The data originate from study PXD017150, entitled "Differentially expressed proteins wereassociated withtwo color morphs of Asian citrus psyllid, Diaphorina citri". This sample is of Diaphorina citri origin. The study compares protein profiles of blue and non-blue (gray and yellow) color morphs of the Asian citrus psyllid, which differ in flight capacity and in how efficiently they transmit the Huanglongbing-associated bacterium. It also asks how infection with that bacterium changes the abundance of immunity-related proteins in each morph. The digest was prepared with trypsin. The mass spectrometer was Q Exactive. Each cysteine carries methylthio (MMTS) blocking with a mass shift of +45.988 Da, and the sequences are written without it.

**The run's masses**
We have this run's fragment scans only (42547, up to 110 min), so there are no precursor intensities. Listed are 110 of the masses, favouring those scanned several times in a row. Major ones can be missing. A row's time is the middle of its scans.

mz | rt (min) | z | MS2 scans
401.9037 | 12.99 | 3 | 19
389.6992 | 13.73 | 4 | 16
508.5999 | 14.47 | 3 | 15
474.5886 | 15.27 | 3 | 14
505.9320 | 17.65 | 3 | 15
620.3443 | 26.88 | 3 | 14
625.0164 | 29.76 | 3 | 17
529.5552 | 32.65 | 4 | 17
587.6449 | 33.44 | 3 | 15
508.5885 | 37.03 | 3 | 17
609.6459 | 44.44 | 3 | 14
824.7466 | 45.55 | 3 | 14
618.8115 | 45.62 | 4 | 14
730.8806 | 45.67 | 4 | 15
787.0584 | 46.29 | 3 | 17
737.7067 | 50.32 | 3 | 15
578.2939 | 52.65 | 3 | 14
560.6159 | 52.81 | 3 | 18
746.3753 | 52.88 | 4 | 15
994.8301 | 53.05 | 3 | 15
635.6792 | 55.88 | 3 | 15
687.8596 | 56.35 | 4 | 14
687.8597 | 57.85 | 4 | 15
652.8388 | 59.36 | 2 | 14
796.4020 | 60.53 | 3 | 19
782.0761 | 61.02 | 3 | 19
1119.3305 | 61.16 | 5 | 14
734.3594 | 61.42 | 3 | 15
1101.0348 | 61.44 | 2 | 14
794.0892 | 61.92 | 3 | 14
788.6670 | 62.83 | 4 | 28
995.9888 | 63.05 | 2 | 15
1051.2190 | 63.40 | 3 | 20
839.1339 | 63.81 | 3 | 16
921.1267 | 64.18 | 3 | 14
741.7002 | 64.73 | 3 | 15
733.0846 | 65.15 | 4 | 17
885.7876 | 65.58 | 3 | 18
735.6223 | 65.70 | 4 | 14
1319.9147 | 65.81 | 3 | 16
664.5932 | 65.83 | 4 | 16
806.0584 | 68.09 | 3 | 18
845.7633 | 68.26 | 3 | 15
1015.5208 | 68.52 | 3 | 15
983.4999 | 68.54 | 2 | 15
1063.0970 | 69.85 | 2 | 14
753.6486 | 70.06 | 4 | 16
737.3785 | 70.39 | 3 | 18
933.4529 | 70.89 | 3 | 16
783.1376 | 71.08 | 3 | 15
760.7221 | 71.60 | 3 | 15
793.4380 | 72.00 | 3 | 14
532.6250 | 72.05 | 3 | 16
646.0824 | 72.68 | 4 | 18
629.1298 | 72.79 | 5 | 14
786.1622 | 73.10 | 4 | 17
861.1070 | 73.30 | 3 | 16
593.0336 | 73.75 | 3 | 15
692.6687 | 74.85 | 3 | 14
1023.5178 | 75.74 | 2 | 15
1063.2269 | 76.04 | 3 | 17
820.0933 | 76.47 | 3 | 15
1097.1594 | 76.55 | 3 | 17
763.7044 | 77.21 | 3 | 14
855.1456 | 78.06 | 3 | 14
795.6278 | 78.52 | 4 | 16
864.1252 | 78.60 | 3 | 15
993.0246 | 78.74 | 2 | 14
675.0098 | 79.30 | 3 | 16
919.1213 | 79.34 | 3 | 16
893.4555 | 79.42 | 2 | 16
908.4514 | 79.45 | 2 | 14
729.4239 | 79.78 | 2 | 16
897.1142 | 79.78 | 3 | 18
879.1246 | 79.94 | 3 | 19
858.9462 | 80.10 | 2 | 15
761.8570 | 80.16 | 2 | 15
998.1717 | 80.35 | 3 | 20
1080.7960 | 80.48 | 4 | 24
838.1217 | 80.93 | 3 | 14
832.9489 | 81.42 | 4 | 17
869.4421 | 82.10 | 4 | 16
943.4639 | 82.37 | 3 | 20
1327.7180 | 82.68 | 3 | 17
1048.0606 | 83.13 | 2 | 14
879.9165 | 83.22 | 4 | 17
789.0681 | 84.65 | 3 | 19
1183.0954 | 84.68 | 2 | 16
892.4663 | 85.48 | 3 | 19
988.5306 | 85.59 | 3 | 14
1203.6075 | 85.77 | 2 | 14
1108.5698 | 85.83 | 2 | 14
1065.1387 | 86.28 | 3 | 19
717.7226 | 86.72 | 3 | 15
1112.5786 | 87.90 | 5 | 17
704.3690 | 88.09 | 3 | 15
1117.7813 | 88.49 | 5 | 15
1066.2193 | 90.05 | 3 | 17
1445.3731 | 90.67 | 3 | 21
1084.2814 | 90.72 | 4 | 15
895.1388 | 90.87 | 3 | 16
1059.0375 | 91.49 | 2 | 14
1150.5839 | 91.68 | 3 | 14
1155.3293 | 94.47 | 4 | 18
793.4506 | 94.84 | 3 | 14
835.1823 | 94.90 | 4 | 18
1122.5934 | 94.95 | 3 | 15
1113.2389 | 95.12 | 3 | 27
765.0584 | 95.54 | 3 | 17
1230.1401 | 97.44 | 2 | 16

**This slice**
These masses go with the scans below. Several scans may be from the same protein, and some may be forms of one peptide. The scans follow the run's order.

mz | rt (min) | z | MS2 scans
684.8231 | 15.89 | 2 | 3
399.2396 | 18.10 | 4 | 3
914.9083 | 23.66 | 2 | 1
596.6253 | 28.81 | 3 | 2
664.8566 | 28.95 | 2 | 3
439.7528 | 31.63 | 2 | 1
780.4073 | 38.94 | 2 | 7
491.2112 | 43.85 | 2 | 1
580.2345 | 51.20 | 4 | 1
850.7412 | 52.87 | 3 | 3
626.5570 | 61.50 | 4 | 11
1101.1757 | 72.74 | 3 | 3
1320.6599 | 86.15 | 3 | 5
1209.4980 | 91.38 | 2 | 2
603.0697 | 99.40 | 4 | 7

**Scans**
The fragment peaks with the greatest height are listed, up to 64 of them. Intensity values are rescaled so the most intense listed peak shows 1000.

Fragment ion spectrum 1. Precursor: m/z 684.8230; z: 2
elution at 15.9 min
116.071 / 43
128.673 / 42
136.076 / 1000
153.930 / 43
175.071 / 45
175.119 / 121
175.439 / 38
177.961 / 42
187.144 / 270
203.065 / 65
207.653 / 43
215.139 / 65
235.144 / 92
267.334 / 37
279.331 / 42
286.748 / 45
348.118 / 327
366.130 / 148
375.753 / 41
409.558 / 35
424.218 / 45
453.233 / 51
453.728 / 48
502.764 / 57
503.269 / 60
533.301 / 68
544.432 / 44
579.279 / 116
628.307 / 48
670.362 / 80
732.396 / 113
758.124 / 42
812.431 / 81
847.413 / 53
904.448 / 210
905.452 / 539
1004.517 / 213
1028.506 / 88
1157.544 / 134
Assigned peaks: none
Best candidate: no reliable match

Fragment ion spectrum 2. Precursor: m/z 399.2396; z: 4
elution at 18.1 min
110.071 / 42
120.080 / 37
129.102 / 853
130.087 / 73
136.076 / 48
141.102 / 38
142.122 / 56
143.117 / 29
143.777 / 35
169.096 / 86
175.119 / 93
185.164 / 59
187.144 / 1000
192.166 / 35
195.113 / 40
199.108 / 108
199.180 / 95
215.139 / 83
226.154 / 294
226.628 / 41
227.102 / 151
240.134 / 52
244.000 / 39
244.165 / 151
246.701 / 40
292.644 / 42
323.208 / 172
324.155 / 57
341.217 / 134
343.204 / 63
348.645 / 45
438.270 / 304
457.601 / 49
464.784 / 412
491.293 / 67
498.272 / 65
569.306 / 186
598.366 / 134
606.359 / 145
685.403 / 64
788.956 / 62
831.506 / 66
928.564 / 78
Assigned peaks: 244.17 -> y2 | 341.22 -> y3 | 438.27 -> y4 | 606.36 -> y6 | 831.51 -> y8 | 928.56 -> y9 | 464.78 -> y9(2+) | 215.14 -> b2 | 129.10 -> y1-H2O | 130.09 -> y1-NH3 | 226.15 -> y2-H2O | 323.21 -> y3-H2O | 187.14 -> a2 | 141.10 -> internal PA-CO | 169.10 -> internal PA | 195.11 -> internal PP | 199.11 -> internal PE-CO | 227.10 -> internal PE | 324.16 -> internal PEP | 491.29 -> internal PPKPA
Best candidate: TIPKPEPPKPAPPPK
Est. probability: 0.99
Other candidates: nothing close
Protein: ER degradation-enhancing alpha-mannosidase-like protein 1 (LOC103510601, A0A3Q0IWM0)

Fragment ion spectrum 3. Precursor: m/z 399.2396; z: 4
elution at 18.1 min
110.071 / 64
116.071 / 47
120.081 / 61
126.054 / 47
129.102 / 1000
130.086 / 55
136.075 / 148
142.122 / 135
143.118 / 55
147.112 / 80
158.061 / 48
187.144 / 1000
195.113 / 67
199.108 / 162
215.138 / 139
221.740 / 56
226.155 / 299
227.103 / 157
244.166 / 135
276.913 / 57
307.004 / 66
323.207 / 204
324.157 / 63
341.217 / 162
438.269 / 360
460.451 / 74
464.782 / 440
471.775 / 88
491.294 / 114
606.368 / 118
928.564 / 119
Same precursor as scan 2 and at about the same time. Recurring here: scan 2's b2, y2, y3, y4, y9 and y9(2+).
Assigned peaks: 147.11 -> y1 | 244.17 -> y2 | 341.22 -> y3 | 438.27 -> y4 | 928.56 -> y9 | 464.78 -> y9(2+) | 215.14 -> b2 | 129.10 -> y1-H2O | 130.09 -> y1-NH3 | 226.16 -> y2-H2O | 323.21 -> y3-H2O | 187.14 -> a2 | 195.11 -> internal PP | 199.11 -> internal PE-CO | 227.10 -> internal PE | 324.16 -> internal PEP | 491.29 -> internal PPKPA
Best candidate: TIPKPEPPKPAPPPK
Est. probability: 0.99
Other candidates: nothing close
Protein: ER degradation-enhancing alpha-mannosidase-like protein 1 (LOC103510601, A0A3Q0IWM0)

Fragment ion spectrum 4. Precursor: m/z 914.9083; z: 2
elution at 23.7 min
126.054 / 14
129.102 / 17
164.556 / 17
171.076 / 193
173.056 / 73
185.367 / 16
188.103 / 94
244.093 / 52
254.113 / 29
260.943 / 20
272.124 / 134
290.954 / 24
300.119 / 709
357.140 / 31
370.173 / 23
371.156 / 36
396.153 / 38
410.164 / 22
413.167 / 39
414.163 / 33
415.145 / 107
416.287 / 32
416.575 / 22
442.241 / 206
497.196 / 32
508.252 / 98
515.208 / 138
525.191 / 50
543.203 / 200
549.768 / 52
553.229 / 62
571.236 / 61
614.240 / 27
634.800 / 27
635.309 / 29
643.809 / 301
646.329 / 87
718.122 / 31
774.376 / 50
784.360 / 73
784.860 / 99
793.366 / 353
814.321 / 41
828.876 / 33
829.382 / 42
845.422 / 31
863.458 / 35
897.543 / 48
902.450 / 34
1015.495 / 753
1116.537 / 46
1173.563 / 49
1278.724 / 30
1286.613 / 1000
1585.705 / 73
Assigned peaks: 442.24 -> y4 | 646.33 -> y6 | 845.42 -> y8 | 902.45 -> y9 | 1015.50 -> y10 | 508.25 -> y10(2+) | 1116.54 -> y11 | 1173.56 -> y12 | 1286.61 -> y13 | 643.81 -> y13(2+) | 1585.71 -> y16 | 793.37 -> y16(2+) | 828.88 -> y17(2+) | 173.06 -> b2 | 244.09 -> b3 | 357.14 -> b4 | 414.16 -> b5 | 543.20 -> b6 | 814.32 -> b9 | 549.77 -> y11-H2O(2+) | 634.80 -> y13-H2O(2+) | 784.36 -> y16-H2O(2+) | 784.86 -> y16-NH3(2+) | 396.15 -> b5-H2O | 525.19 -> b6-H2O | 515.21 -> a6 | 171.08 -> internal P(ox)G | 254.11 -> internal P(ox)GT-H2O | 272.12 -> internal P(ox)GT | 300.12 -> internal P(ox)GE | 370.17 -> internal P(ox)GAQ | 371.16 -> internal AP(ox)GE | 413.17 -> internal P(ox)GEP(ox) | 571.24 -> internal P(ox)GEP(ox)GT | 829.38 -> y17(2+) 13C
Best candidate: DGAP(ox)GEP(ox)GTP(ox)GAQGFP(ox)GPR
Est. probability: 0.70
Other candidates: something unlisted, probability 0.30
Protein: LOW QUALITY PROTEIN: collagen alpha-5(IV) chain (LOC103516404, A0A3Q0JCC5), if the peptide is right

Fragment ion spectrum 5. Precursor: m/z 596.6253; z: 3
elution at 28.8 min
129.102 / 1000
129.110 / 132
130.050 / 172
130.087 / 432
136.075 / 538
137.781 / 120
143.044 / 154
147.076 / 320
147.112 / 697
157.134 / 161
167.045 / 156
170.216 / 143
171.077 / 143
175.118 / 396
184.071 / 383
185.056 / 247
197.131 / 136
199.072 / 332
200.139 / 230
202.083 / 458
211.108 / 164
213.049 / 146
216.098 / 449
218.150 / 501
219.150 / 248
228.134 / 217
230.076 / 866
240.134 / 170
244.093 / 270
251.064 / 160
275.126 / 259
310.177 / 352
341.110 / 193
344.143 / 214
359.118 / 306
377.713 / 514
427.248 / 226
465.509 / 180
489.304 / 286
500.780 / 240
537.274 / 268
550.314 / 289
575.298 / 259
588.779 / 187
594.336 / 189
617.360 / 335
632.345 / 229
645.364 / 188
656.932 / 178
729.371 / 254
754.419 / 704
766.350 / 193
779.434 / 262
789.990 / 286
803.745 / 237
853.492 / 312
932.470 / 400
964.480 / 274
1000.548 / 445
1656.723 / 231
Assigned peaks: 147.11 -> y1 | 218.15 -> y2 | 489.30 -> y5 | 617.36 -> y6 | 754.42 -> y7 | 377.71 -> y7(2+) | 853.49 -> y8 | 427.25 -> y8(2+) | 1000.55 -> y9 | 500.78 -> y9(2+) | 550.31 -> y10(2+) | 729.37 -> y13(2+) | 230.08 -> b2 | 129.10 -> y1-H2O | 130.09 -> y1-NH3 | 200.14 -> y2-H2O | 213.05 -> b2-NH3 | 202.08 -> a2 | 341.11 -> internal NED-H2O | 344.14 -> internal EDV | 359.12 -> internal NED
Best candidate: NDTNEDVFVHQSAIAK
Est. probability: 0.99
Other candidates: nothing close
Protein: Y-box factor homolog (LOC103511000, A0A1S4EDS6)

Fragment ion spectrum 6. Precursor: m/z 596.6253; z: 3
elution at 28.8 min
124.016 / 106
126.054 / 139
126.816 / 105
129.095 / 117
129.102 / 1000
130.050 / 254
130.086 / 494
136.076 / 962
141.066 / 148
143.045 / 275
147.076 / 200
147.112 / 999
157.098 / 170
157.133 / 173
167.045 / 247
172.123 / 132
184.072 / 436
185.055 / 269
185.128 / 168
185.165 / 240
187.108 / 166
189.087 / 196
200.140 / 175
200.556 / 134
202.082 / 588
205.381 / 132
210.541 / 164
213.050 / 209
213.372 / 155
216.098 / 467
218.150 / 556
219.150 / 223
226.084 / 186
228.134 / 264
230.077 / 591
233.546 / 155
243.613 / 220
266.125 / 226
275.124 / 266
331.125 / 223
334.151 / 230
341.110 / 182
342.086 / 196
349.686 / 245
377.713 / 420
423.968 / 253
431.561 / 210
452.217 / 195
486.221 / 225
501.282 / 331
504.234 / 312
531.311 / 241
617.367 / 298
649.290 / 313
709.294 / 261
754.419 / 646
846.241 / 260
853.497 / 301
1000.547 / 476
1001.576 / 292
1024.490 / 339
Same precursor as scan 5 and at about the same time. Shared peaks include that scan's b2, y1, y2, y6, y7, y7(2+), y8 and y9.
Assigned peaks: 147.11 -> y1 | 218.15 -> y2 | 617.37 -> y6 | 754.42 -> y7 | 377.71 -> y7(2+) | 853.50 -> y8 | 1000.55 -> y9 | 230.08 -> b2 | 331.13 -> b3 | 129.10 -> y1-H2O | 130.09 -> y1-NH3 | 200.14 -> y2-H2O | 213.05 -> b2-NH3 | 202.08 -> a2
Best candidate: NDTNEDVFVHQSAIAK
Est. probability: 0.99
Other candidates: nothing close
Protein: Y-box factor homolog (LOC103511000, A0A1S4EDS6)

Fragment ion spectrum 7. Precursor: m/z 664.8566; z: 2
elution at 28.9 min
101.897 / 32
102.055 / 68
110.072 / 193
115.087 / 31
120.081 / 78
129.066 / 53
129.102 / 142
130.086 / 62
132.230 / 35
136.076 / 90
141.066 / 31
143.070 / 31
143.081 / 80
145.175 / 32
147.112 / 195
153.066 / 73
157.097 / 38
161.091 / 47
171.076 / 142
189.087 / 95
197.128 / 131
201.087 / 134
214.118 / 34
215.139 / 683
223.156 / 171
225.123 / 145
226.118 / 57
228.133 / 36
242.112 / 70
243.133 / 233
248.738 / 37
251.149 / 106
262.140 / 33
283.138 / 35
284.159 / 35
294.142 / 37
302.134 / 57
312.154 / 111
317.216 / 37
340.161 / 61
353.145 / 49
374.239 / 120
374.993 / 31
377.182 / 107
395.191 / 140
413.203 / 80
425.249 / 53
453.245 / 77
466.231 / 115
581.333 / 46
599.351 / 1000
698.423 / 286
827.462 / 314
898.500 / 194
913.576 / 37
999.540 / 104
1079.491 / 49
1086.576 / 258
Assigned peaks: 147.11 -> y1 | 317.22 -> y3 | 374.24 -> y4 | 599.35 -> y6 | 698.42 -> y7 | 827.46 -> y8 | 898.50 -> y9 | 999.54 -> y10 | 1086.58 -> y11 | 243.13 -> b2 | 129.10 -> y1-H2O | 130.09 -> y1-NH3 | 225.12 -> b2-H2O | 312.15 -> b3-H2O | 413.20 -> b4-H2O | 102.06 -> a1 | 215.14 -> a2 | 161.09 -> internal ST-CO | 171.08 -> internal ST-H2O | 189.09 -> internal ST | 197.13 -> internal VP | 201.09 -> internal AE | 226.12 -> internal PQ | 228.13 -> internal GGI | 283.14 -> internal PQG | 302.13 -> internal TAE | 340.16 -> internal PQGG | 453.25 -> internal PQGGI
Best candidate: ELSTAEVPQGGIK
Est. probability: 0.99
Other candidates: nothing close
Protein: Titin-like (LOC103524724, A0A1S3DUS6)

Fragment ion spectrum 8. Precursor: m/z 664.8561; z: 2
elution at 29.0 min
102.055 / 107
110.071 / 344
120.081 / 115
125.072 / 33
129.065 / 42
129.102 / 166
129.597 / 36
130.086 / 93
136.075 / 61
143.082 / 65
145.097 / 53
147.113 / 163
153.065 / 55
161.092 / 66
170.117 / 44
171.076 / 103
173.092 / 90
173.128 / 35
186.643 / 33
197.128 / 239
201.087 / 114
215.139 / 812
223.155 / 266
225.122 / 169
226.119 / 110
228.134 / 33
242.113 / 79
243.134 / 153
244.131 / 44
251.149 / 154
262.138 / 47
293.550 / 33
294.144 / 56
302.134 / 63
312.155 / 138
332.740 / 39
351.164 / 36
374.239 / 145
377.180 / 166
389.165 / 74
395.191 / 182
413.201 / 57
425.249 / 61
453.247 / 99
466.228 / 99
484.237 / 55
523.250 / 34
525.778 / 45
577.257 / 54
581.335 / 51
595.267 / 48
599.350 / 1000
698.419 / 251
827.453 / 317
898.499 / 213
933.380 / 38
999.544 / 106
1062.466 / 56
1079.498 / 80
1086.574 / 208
Same precursor as scan 7 and at about the same time. Recurring here: scan 7's y1, y4, y6, y7, y8, y9, y10 and y11.
Assigned peaks: 147.11 -> y1 | 374.24 -> y4 | 599.35 -> y6 | 698.42 -> y7 | 827.45 -> y8 | 898.50 -> y9 | 999.54 -> y10 | 1086.57 -> y11 | 243.13 -> b2 | 129.10 -> y1-H2O | 130.09 -> y1-NH3 | 225.12 -> b2-H2O | 312.16 -> b3-H2O | 413.20 -> b4-H2O | 484.24 -> b5-H2O | 102.06 -> a1 | 215.14 -> a2 | 145.10 -> internal TA-CO | 173.09 -> internal TA | 197.13 -> internal VP | 201.09 -> internal AE | 226.12 -> internal PQ | 228.13 -> internal GGI | 302.13 -> internal TAE | 389.17 -> internal STAE | 453.25 -> internal PQGGI
Best candidate: ELSTAEVPQGGIK
Est. probability: 0.99
Other candidates: nothing close
Protein: Titin-like (LOC103524724, A0A1S3DUS6)

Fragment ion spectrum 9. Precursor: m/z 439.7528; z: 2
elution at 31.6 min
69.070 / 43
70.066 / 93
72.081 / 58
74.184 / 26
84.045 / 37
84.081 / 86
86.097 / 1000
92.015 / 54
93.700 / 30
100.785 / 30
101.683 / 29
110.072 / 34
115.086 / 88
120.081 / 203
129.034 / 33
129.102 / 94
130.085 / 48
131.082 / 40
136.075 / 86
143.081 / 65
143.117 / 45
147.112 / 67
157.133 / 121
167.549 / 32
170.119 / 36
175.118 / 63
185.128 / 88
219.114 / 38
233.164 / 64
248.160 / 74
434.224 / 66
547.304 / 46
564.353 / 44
Assigned peaks: 147.11 -> y1 | 248.16 -> y2 | 434.22 -> y4 | 547.30 -> y5 | 185.13 -> b2 | 129.10 -> y1-H2O | 130.09 -> y1-NH3 | 157.13 -> a2 | 219.11 -> internal AF | 84.05 -> immonium E-H2O | 84.08 -> immonium K-NH3 | 86.10 -> immonium L/I | 120.08 -> immonium F
Best candidate: IAFIGETK
Est. probability: 0.98
Other candidates: nothing close
Protein: CAP-Gly domain-containing linker protein 2 (LOC103516576, A0A1S3DE13)

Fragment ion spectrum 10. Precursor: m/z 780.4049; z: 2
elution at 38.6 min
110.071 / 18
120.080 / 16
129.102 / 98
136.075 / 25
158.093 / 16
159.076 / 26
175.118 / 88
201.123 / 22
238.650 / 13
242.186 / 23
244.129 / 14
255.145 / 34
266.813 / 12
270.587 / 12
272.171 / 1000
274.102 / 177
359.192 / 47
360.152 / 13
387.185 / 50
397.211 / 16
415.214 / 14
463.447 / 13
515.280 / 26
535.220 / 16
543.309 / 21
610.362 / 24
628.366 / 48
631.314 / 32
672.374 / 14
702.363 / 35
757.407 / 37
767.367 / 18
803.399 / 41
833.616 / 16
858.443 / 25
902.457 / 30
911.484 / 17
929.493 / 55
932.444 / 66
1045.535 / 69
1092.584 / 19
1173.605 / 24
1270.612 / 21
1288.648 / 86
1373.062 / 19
Assigned peaks: none
Best candidate: none found

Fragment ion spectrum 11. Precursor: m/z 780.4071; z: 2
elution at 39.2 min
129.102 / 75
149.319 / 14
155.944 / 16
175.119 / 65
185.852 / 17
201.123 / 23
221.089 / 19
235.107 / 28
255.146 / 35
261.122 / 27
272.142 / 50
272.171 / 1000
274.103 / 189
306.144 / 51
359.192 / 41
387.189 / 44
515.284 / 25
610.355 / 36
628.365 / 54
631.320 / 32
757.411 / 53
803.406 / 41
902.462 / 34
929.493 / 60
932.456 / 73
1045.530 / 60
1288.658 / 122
Assigned peaks: none
Best candidate: unknown

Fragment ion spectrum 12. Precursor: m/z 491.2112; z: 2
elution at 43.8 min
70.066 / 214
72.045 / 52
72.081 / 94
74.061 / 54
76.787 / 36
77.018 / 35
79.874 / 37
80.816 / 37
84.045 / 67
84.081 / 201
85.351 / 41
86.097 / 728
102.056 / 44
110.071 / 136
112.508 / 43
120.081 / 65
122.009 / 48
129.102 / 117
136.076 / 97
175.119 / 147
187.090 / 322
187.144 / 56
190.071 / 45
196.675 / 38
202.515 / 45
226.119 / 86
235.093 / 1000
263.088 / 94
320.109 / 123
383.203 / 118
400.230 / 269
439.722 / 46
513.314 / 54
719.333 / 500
Assigned peaks: 175.12 -> y1 | 400.23 -> y4 | 513.31 -> y5 | 719.33 -> y7 | 263.09 -> b2 | 320.11 -> b3 | 383.20 -> y4-NH3 | 122.01 -> a1 | 235.09 -> a2 | 226.12 -> internal PGA | 70.07 -> immonium P | 86.10 -> immonium L/I
Best candidate: CIGCLPGAR
Est. probability: 0.99
Other candidates: nothing close
Protein: LOW QUALITY PROTEIN: collagen alpha-5(IV) chain (LOC103516404, A0A3Q0JCC5)

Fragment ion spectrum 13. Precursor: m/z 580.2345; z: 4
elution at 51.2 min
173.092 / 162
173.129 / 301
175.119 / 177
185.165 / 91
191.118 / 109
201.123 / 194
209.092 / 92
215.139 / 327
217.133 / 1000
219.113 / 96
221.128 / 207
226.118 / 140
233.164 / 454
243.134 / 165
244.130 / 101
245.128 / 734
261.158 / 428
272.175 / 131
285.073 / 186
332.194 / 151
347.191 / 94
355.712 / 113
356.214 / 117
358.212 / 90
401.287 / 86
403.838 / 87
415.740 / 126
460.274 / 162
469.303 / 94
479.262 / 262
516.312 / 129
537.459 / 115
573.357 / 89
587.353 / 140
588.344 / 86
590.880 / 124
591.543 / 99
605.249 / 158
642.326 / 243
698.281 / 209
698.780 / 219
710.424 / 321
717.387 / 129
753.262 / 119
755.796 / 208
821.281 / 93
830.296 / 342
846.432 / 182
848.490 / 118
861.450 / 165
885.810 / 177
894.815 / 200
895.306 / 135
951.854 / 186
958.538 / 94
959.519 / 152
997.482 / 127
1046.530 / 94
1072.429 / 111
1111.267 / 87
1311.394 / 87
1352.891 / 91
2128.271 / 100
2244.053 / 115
Assigned peaks: 261.16 -> y2 | 332.19 -> y3 | 479.26 -> y4 | 642.33 -> y5 | 1072.43 -> y9 | 605.25 -> y10(2+) | 403.84 -> y10(3+) | 698.28 -> y12(2+) | 755.80 -> y13(2+) | 830.30 -> y14(2+) | 894.82 -> y15(2+) | 173.09 -> b2 | 244.13 -> y2-NH3 | 821.28 -> y14-H2O(2+) | 885.81 -> y15-H2O(2+) | 358.21 -> internal PFI | 698.78 -> y12(2+) 13C
Best candidate: ATPFIECN(deam)GEHGSCHYFANK
Est. probability: 0.98
Other candidates: nothing close
Protein: LOW QUALITY PROTEIN: collagen alpha-5(IV) chain (LOC103516404, A0A3Q0JCC5)

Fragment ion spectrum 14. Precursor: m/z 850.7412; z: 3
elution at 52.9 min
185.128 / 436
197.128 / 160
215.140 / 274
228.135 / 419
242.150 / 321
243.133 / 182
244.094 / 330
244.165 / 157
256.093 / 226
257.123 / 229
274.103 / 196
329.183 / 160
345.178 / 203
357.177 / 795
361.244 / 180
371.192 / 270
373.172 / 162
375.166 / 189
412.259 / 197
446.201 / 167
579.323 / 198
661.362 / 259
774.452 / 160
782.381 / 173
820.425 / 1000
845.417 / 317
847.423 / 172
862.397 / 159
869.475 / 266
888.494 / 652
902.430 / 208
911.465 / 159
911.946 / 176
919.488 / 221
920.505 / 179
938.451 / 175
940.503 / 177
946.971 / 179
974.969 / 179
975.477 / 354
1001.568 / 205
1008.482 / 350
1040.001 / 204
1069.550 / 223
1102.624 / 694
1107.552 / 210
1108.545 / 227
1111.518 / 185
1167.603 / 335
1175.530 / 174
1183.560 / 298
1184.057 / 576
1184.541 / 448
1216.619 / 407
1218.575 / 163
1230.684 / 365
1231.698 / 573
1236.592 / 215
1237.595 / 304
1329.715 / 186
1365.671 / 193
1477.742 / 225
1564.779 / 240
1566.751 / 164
Assigned peaks: 361.24 -> y3 | 579.32 -> y5 | 845.42 -> y7 | 1008.48 -> y8 | 1107.55 -> y9 | 1236.59 -> y10 | 1477.74 -> y12 | 1564.78 -> y13 | 974.97 -> y17(2+) | 1111.52 -> y20(2+) | 1183.56 -> y22(2+) | 185.13 -> b2 | 242.15 -> b3 | 329.18 -> b4 | 1218.58 -> y10-H2O | 902.43 -> y15-NH3(2+) | 256.09 -> internal GSE-H2O | 257.12 -> internal GAQ | 274.10 -> internal GSE | 357.18 -> internal QEV | 371.19 -> internal LQE | 975.48 -> y17(2+) 13C | 1184.06 -> y22(2+) 13C | 1237.60 -> y10 13C
Best candidate: AIGSGSEGAQQSLQEVYHESMTLK
Est. probability: 0.99
Other candidates: nothing close
Protein: Proteasome subunit alpha type (LOC103507226, A0A1S3CXP2)

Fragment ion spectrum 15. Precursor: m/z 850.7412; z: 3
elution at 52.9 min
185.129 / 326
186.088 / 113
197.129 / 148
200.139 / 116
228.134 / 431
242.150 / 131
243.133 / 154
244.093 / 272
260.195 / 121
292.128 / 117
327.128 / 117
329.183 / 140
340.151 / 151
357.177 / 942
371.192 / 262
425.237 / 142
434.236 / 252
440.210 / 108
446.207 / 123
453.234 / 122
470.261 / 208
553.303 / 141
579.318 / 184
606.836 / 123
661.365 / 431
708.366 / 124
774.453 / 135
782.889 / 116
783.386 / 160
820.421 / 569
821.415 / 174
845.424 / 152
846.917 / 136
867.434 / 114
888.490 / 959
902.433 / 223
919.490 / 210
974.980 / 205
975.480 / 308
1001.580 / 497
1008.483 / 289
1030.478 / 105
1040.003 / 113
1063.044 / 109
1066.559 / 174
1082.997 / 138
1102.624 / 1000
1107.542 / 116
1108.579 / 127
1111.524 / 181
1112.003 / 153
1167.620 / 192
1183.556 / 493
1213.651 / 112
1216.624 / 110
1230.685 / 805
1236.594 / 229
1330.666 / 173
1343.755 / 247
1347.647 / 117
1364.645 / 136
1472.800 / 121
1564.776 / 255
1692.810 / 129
Same precursor as scan 14 and at about the same time. The peaks in common include scan 14's y7, y8, y9, y10, y13, y17(2+), y20(2+) and y22(2+).
Assigned peaks: 260.20 -> y2 | 579.32 -> y5 | 708.37 -> y6 | 845.42 -> y7 | 1008.48 -> y8 | 1107.54 -> y9 | 1236.59 -> y10 | 1364.65 -> y11 | 1564.78 -> y13 | 782.89 -> y13(2+) | 1692.81 -> y14 | 846.92 -> y14(2+) | 974.98 -> y17(2+) | 1083.00 -> y19(2+) | 1111.52 -> y20(2+) | 1183.56 -> y22(2+) | 185.13 -> b2 | 242.15 -> b3 | 329.18 -> b4 | 1347.65 -> y11-NH3 | 902.43 -> y15-NH3(2+) | 1030.48 -> y18-H2O(2+) | 357.18 -> internal QEV | 371.19 -> internal LQE | 470.26 -> internal LQEV | 783.39 -> y13(2+) 13C | 975.48 -> y17(2+) 13C
Best candidate: AIGSGSEGAQQSLQEVYHESMTLK
Est. probability: 0.99
Other candidates: nothing close
Protein: Proteasome subunit alpha type (LOC103507226, A0A1S3CXP2)

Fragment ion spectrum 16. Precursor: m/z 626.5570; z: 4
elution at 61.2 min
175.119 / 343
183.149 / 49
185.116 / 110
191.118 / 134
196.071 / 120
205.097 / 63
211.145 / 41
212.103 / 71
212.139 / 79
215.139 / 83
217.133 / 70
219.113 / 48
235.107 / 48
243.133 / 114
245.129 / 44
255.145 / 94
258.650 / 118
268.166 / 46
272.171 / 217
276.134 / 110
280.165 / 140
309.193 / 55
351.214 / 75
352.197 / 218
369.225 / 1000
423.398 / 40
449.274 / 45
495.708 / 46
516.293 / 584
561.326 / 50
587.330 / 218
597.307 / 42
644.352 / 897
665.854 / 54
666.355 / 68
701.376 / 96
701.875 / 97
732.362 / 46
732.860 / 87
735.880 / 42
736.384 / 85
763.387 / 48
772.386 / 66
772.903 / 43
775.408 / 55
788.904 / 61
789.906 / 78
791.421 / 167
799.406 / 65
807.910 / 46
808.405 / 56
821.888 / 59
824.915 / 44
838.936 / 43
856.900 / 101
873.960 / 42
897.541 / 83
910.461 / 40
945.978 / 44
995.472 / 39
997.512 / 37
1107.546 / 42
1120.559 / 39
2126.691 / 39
Assigned peaks: 175.12 -> y1 | 644.35 -> y10(2+) | 701.88 -> y11(2+) | 245.13 -> b2 | 1107.55 -> b19(2+) | 217.13 -> a2
Best candidate: IMSSEDNARPDRNVREMLVDR
Est. probability: 0.60
Other candidates: something unlisted, probability 0.40
Protein: Uncharacterized protein LOC113465624 (LOC113465624, A0A3Q0IIV1), if the peptide is right

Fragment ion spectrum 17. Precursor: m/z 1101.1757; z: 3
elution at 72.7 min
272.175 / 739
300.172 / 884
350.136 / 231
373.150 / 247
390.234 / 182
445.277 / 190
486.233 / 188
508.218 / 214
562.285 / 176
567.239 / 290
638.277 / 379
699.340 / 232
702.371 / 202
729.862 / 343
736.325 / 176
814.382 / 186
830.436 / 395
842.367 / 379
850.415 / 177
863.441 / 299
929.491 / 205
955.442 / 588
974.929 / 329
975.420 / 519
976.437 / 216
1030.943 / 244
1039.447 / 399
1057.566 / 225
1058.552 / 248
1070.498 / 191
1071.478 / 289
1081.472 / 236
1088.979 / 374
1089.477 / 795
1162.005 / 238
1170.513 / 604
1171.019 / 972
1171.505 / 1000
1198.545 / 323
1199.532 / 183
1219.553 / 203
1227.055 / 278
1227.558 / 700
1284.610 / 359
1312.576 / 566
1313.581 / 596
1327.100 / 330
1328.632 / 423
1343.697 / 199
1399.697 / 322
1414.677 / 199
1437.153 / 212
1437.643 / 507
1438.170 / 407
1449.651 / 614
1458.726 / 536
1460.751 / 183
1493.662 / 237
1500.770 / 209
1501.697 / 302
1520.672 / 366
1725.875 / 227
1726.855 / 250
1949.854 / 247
Assigned peaks: 567.24 -> y5 | 638.28 -> y6 | 842.37 -> y8 | 955.44 -> y9 | 1198.55 -> y11 | 1312.58 -> y12 | 1449.65 -> y13 | 1520.67 -> y14 | 974.93 -> y18(2+) | 1039.45 -> y19(2+) | 1088.98 -> y20(2+) | 1170.51 -> y21(2+) | 1227.06 -> y22(2+) | 1327.10 -> y24(2+) | 1437.15 -> y26(2+) | 1501.70 -> y27(2+) | 300.17 -> b2 | 486.23 -> b4 | 736.33 -> b6 | 1030.94 -> y19-NH3(2+) | 1162.01 -> y21-NH3(2+) | 272.18 -> a2 | 350.14 -> internal EGY | 373.15 -> internal WEG | 1089.48 -> y20(2+) 13C | 1171.02 -> y21(2+) 13C | 1227.56 -> y22(2+) 13C | 1313.58 -> y12 13C | 1437.64 -> y26(2+) 13C
Best candidate: LWEGYSLLYVEGNEQAHNQDLGFAGSCVR
Est. probability: 0.99
Other candidates: nothing close
Protein: LOW QUALITY PROTEIN: collagen alpha-5(IV) chain (LOC103516404, A0A3Q0JCC5)

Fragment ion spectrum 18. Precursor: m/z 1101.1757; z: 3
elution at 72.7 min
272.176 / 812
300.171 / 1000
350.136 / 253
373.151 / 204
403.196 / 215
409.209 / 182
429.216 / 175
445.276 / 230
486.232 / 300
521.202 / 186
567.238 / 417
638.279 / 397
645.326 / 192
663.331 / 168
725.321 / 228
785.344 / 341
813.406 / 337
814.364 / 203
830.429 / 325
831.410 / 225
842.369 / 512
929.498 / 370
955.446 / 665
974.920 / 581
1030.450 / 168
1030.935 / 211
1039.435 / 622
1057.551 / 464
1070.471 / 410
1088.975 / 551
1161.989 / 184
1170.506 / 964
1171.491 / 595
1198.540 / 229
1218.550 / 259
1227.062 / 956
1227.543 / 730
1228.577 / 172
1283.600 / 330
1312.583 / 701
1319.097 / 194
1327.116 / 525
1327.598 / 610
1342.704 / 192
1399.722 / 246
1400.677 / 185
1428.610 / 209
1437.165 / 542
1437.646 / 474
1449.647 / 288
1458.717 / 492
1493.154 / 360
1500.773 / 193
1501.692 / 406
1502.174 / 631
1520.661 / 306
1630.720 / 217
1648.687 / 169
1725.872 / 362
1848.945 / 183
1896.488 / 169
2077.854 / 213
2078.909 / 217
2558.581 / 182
The same precursor as scan 17 and at about the same time. Recurring here: scan 17's y18(2+), y19(2+), y20(2+), y21(2+), y22(2+), y24(2+), y26(2+) and y27(2+).
Assigned peaks: 567.24 -> y5 | 638.28 -> y6 | 785.34 -> y7 | 842.37 -> y8 | 955.45 -> y9 | 1070.47 -> y10 | 1198.54 -> y11 | 1312.58 -> y12 | 1449.65 -> y13 | 725.32 -> y13(2+) | 1520.66 -> y14 | 974.92 -> y18(2+) | 2077.85 -> y19 | 1039.44 -> y19(2+) | 1088.98 -> y20(2+) | 1170.51 -> y21(2+) | 1227.06 -> y22(2+) | 1283.60 -> y23(2+) | 1327.12 -> y24(2+) | 1437.17 -> y26(2+) | 1501.69 -> y27(2+) | 300.17 -> b2 | 429.22 -> b3 | 486.23 -> b4 | 1630.72 -> y15-H2O | 1030.45 -> y19-H2O(2+) | 1030.94 -> y19-NH3(2+) | 1161.99 -> y21-NH3(2+) | 1218.55 -> y22-NH3(2+) | 1493.15 -> y27-NH3(2+) | 831.41 -> b7-H2O | 272.18 -> a2 | 350.14 -> internal EGY | 373.15 -> internal WEG
Best candidate: LWEGYSLLYVEGNEQAHNQDLGFAGSCVR
Est. probability: 0.99
Other candidates: nothing close
Protein: LOW QUALITY PROTEIN: collagen alpha-5(IV) chain (LOC103516404, A0A3Q0JCC5)

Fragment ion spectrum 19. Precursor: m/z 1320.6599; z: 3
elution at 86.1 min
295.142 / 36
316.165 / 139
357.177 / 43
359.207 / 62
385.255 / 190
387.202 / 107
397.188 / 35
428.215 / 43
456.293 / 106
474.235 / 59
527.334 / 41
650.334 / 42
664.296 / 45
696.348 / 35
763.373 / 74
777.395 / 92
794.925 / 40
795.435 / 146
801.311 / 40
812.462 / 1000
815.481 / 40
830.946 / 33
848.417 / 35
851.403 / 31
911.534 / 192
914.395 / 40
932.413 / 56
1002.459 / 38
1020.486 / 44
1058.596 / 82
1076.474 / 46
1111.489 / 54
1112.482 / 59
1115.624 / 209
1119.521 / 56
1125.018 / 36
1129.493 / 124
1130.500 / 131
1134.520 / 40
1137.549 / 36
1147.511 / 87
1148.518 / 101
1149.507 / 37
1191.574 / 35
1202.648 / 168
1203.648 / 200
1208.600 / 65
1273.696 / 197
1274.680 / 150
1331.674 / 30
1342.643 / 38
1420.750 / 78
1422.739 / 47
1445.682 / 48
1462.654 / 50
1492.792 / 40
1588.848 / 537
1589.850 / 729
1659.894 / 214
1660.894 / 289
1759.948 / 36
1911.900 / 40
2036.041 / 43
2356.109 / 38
Assigned peaks: none
Best candidate: unknown

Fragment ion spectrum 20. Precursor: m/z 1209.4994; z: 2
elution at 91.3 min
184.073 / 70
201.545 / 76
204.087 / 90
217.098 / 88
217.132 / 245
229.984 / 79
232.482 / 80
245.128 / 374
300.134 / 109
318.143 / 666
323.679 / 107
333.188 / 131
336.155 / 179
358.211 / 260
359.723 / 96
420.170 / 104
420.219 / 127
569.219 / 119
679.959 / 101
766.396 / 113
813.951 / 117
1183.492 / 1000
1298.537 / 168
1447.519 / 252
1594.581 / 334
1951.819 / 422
Assigned peaks: 333.19 -> y3 | 1183.49 -> y10 | 1298.54 -> y11 | 1447.52 -> y12 | 1594.58 -> y13 | 1951.82 -> y16 | 336.16 -> b3 | 245.13 -> y2-NH3 | 217.10 -> b2-H2O | 318.14 -> b3-H2O | 358.21 -> internal PFL
Best candidate: FSTMPFLFCDPNNVCNYASR
Est. probability: 0.90
Other candidates: nothing close
Protein: LOW QUALITY PROTEIN: collagen alpha-5(IV) chain (LOC103516404, A0A3Q0JCC5)

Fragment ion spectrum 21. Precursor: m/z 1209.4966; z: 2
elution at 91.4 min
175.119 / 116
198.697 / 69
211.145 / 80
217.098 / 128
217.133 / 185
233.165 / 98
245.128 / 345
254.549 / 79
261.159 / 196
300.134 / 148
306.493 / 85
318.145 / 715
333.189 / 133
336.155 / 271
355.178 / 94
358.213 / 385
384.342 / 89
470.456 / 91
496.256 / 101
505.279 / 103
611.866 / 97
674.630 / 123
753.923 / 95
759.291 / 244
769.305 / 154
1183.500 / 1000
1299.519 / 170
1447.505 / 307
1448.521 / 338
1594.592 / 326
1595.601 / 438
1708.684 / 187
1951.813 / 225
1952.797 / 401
The same precursor as scan 20 and at about the same time. Shared peaks include that scan's b3, y3, y10, y12, y13 and y16.
Assigned peaks: 175.12 -> y1 | 333.19 -> y3 | 496.26 -> y4 | 759.29 -> y6 | 1183.50 -> y10 | 1447.51 -> y12 | 1594.59 -> y13 | 1951.81 -> y16 | 336.16 -> b3 | 245.13 -> y2-NH3 | 217.10 -> b2-H2O | 318.15 -> b3-H2O | 233.17 -> internal FL-CO | 261.16 -> internal FL | 358.21 -> internal PFL | 505.28 -> internal PFLF | 769.31 -> internal PFLFCD | 1448.52 -> y12 13C | 1595.60 -> y13 13C
Best candidate: FSTMPFLFCDPNNVCNYASR
Est. probability: 0.90
Other candidates: nothing close
Protein: LOW QUALITY PROTEIN: collagen alpha-5(IV) chain (LOC103516404, A0A3Q0JCC5)

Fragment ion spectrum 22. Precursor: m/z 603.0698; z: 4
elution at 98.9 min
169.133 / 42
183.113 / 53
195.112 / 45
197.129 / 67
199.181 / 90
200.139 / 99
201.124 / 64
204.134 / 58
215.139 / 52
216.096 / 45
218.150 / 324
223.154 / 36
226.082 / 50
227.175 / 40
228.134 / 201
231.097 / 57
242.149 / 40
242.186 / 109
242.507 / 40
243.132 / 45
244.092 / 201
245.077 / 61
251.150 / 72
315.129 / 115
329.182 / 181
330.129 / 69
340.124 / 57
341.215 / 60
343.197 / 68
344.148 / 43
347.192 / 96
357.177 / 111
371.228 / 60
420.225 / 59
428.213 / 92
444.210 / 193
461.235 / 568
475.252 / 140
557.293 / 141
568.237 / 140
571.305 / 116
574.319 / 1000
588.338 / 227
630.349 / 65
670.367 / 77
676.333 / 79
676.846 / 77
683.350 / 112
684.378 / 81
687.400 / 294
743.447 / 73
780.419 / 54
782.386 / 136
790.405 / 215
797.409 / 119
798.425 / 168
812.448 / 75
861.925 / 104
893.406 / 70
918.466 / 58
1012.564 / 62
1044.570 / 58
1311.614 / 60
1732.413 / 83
Assigned peaks: none
Best candidate: unknown

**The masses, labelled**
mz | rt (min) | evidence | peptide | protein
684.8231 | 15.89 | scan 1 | unknown | -
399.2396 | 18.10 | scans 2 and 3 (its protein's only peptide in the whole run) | TIPKPEPPKPAPPPK | ER degradation-enhancing alpha-mannosidase-like protein 1 (A0A3Q0IWM0) (rests on one peptide)
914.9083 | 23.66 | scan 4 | DGAP(ox)GEP(ox)GTP(ox)GAQGFP(ox)GPR (uncertain) | LOW QUALITY PROTEIN: collagen alpha-5(IV) chain (A0A3Q0JCC5), if the peptide is right
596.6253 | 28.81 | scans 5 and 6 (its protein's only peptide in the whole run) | NDTNEDVFVHQSAIAK | Y-box factor homolog (A0A1S4EDS6) (rests on one peptide)
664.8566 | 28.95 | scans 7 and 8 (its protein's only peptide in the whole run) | ELSTAEVPQGGIK | Titin-like (A0A1S3DUS6) (rests on one peptide)
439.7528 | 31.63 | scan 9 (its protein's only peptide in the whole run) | IAFIGETK | CAP-Gly domain-containing linker protein 2 (A0A1S3DE13) (rests on one peptide)
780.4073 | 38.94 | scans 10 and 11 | unknown | -
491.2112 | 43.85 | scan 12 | CIGCLPGAR | LOW QUALITY PROTEIN: collagen alpha-5(IV) chain (A0A3Q0JCC5)
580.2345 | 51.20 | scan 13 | ATPFIECN(deam)GEHGSCHYFANK | LOW QUALITY PROTEIN: collagen alpha-5(IV) chain (A0A3Q0JCC5)
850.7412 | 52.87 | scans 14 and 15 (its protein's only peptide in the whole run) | AIGSGSEGAQQSLQEVYHESMTLK | Proteasome subunit alpha type (A0A1S3CXP2) (rests on one peptide)
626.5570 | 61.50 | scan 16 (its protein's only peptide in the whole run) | IMSSEDNARPDRNVREMLVDR (uncertain) | Uncharacterized protein LOC113465624 (A0A3Q0IIV1), if the peptide is right (rests on one peptide)
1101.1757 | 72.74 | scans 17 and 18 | LWEGYSLLYVEGNEQAHNQDLGFAGSCVR | LOW QUALITY PROTEIN: collagen alpha-5(IV) chain (A0A3Q0JCC5)
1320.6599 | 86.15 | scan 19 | unknown | -
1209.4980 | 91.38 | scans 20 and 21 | FSTMPFLFCDPNNVCNYASR | LOW QUALITY PROTEIN: collagen alpha-5(IV) chain (A0A3Q0JCC5)
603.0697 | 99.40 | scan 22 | unknown | -

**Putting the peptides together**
- Scans 12, 13, 17, 18, 20 and 21: 4 peptides of LOW QUALITY PROTEIN: collagen alpha-5(IV) chain (LOC103516404, A0A3Q0JCC5). These scans cover residues 357-365, 1402-1421, 1513-1532 and 1748-1776 of its 2024 residues. Scan 4 may belong here too.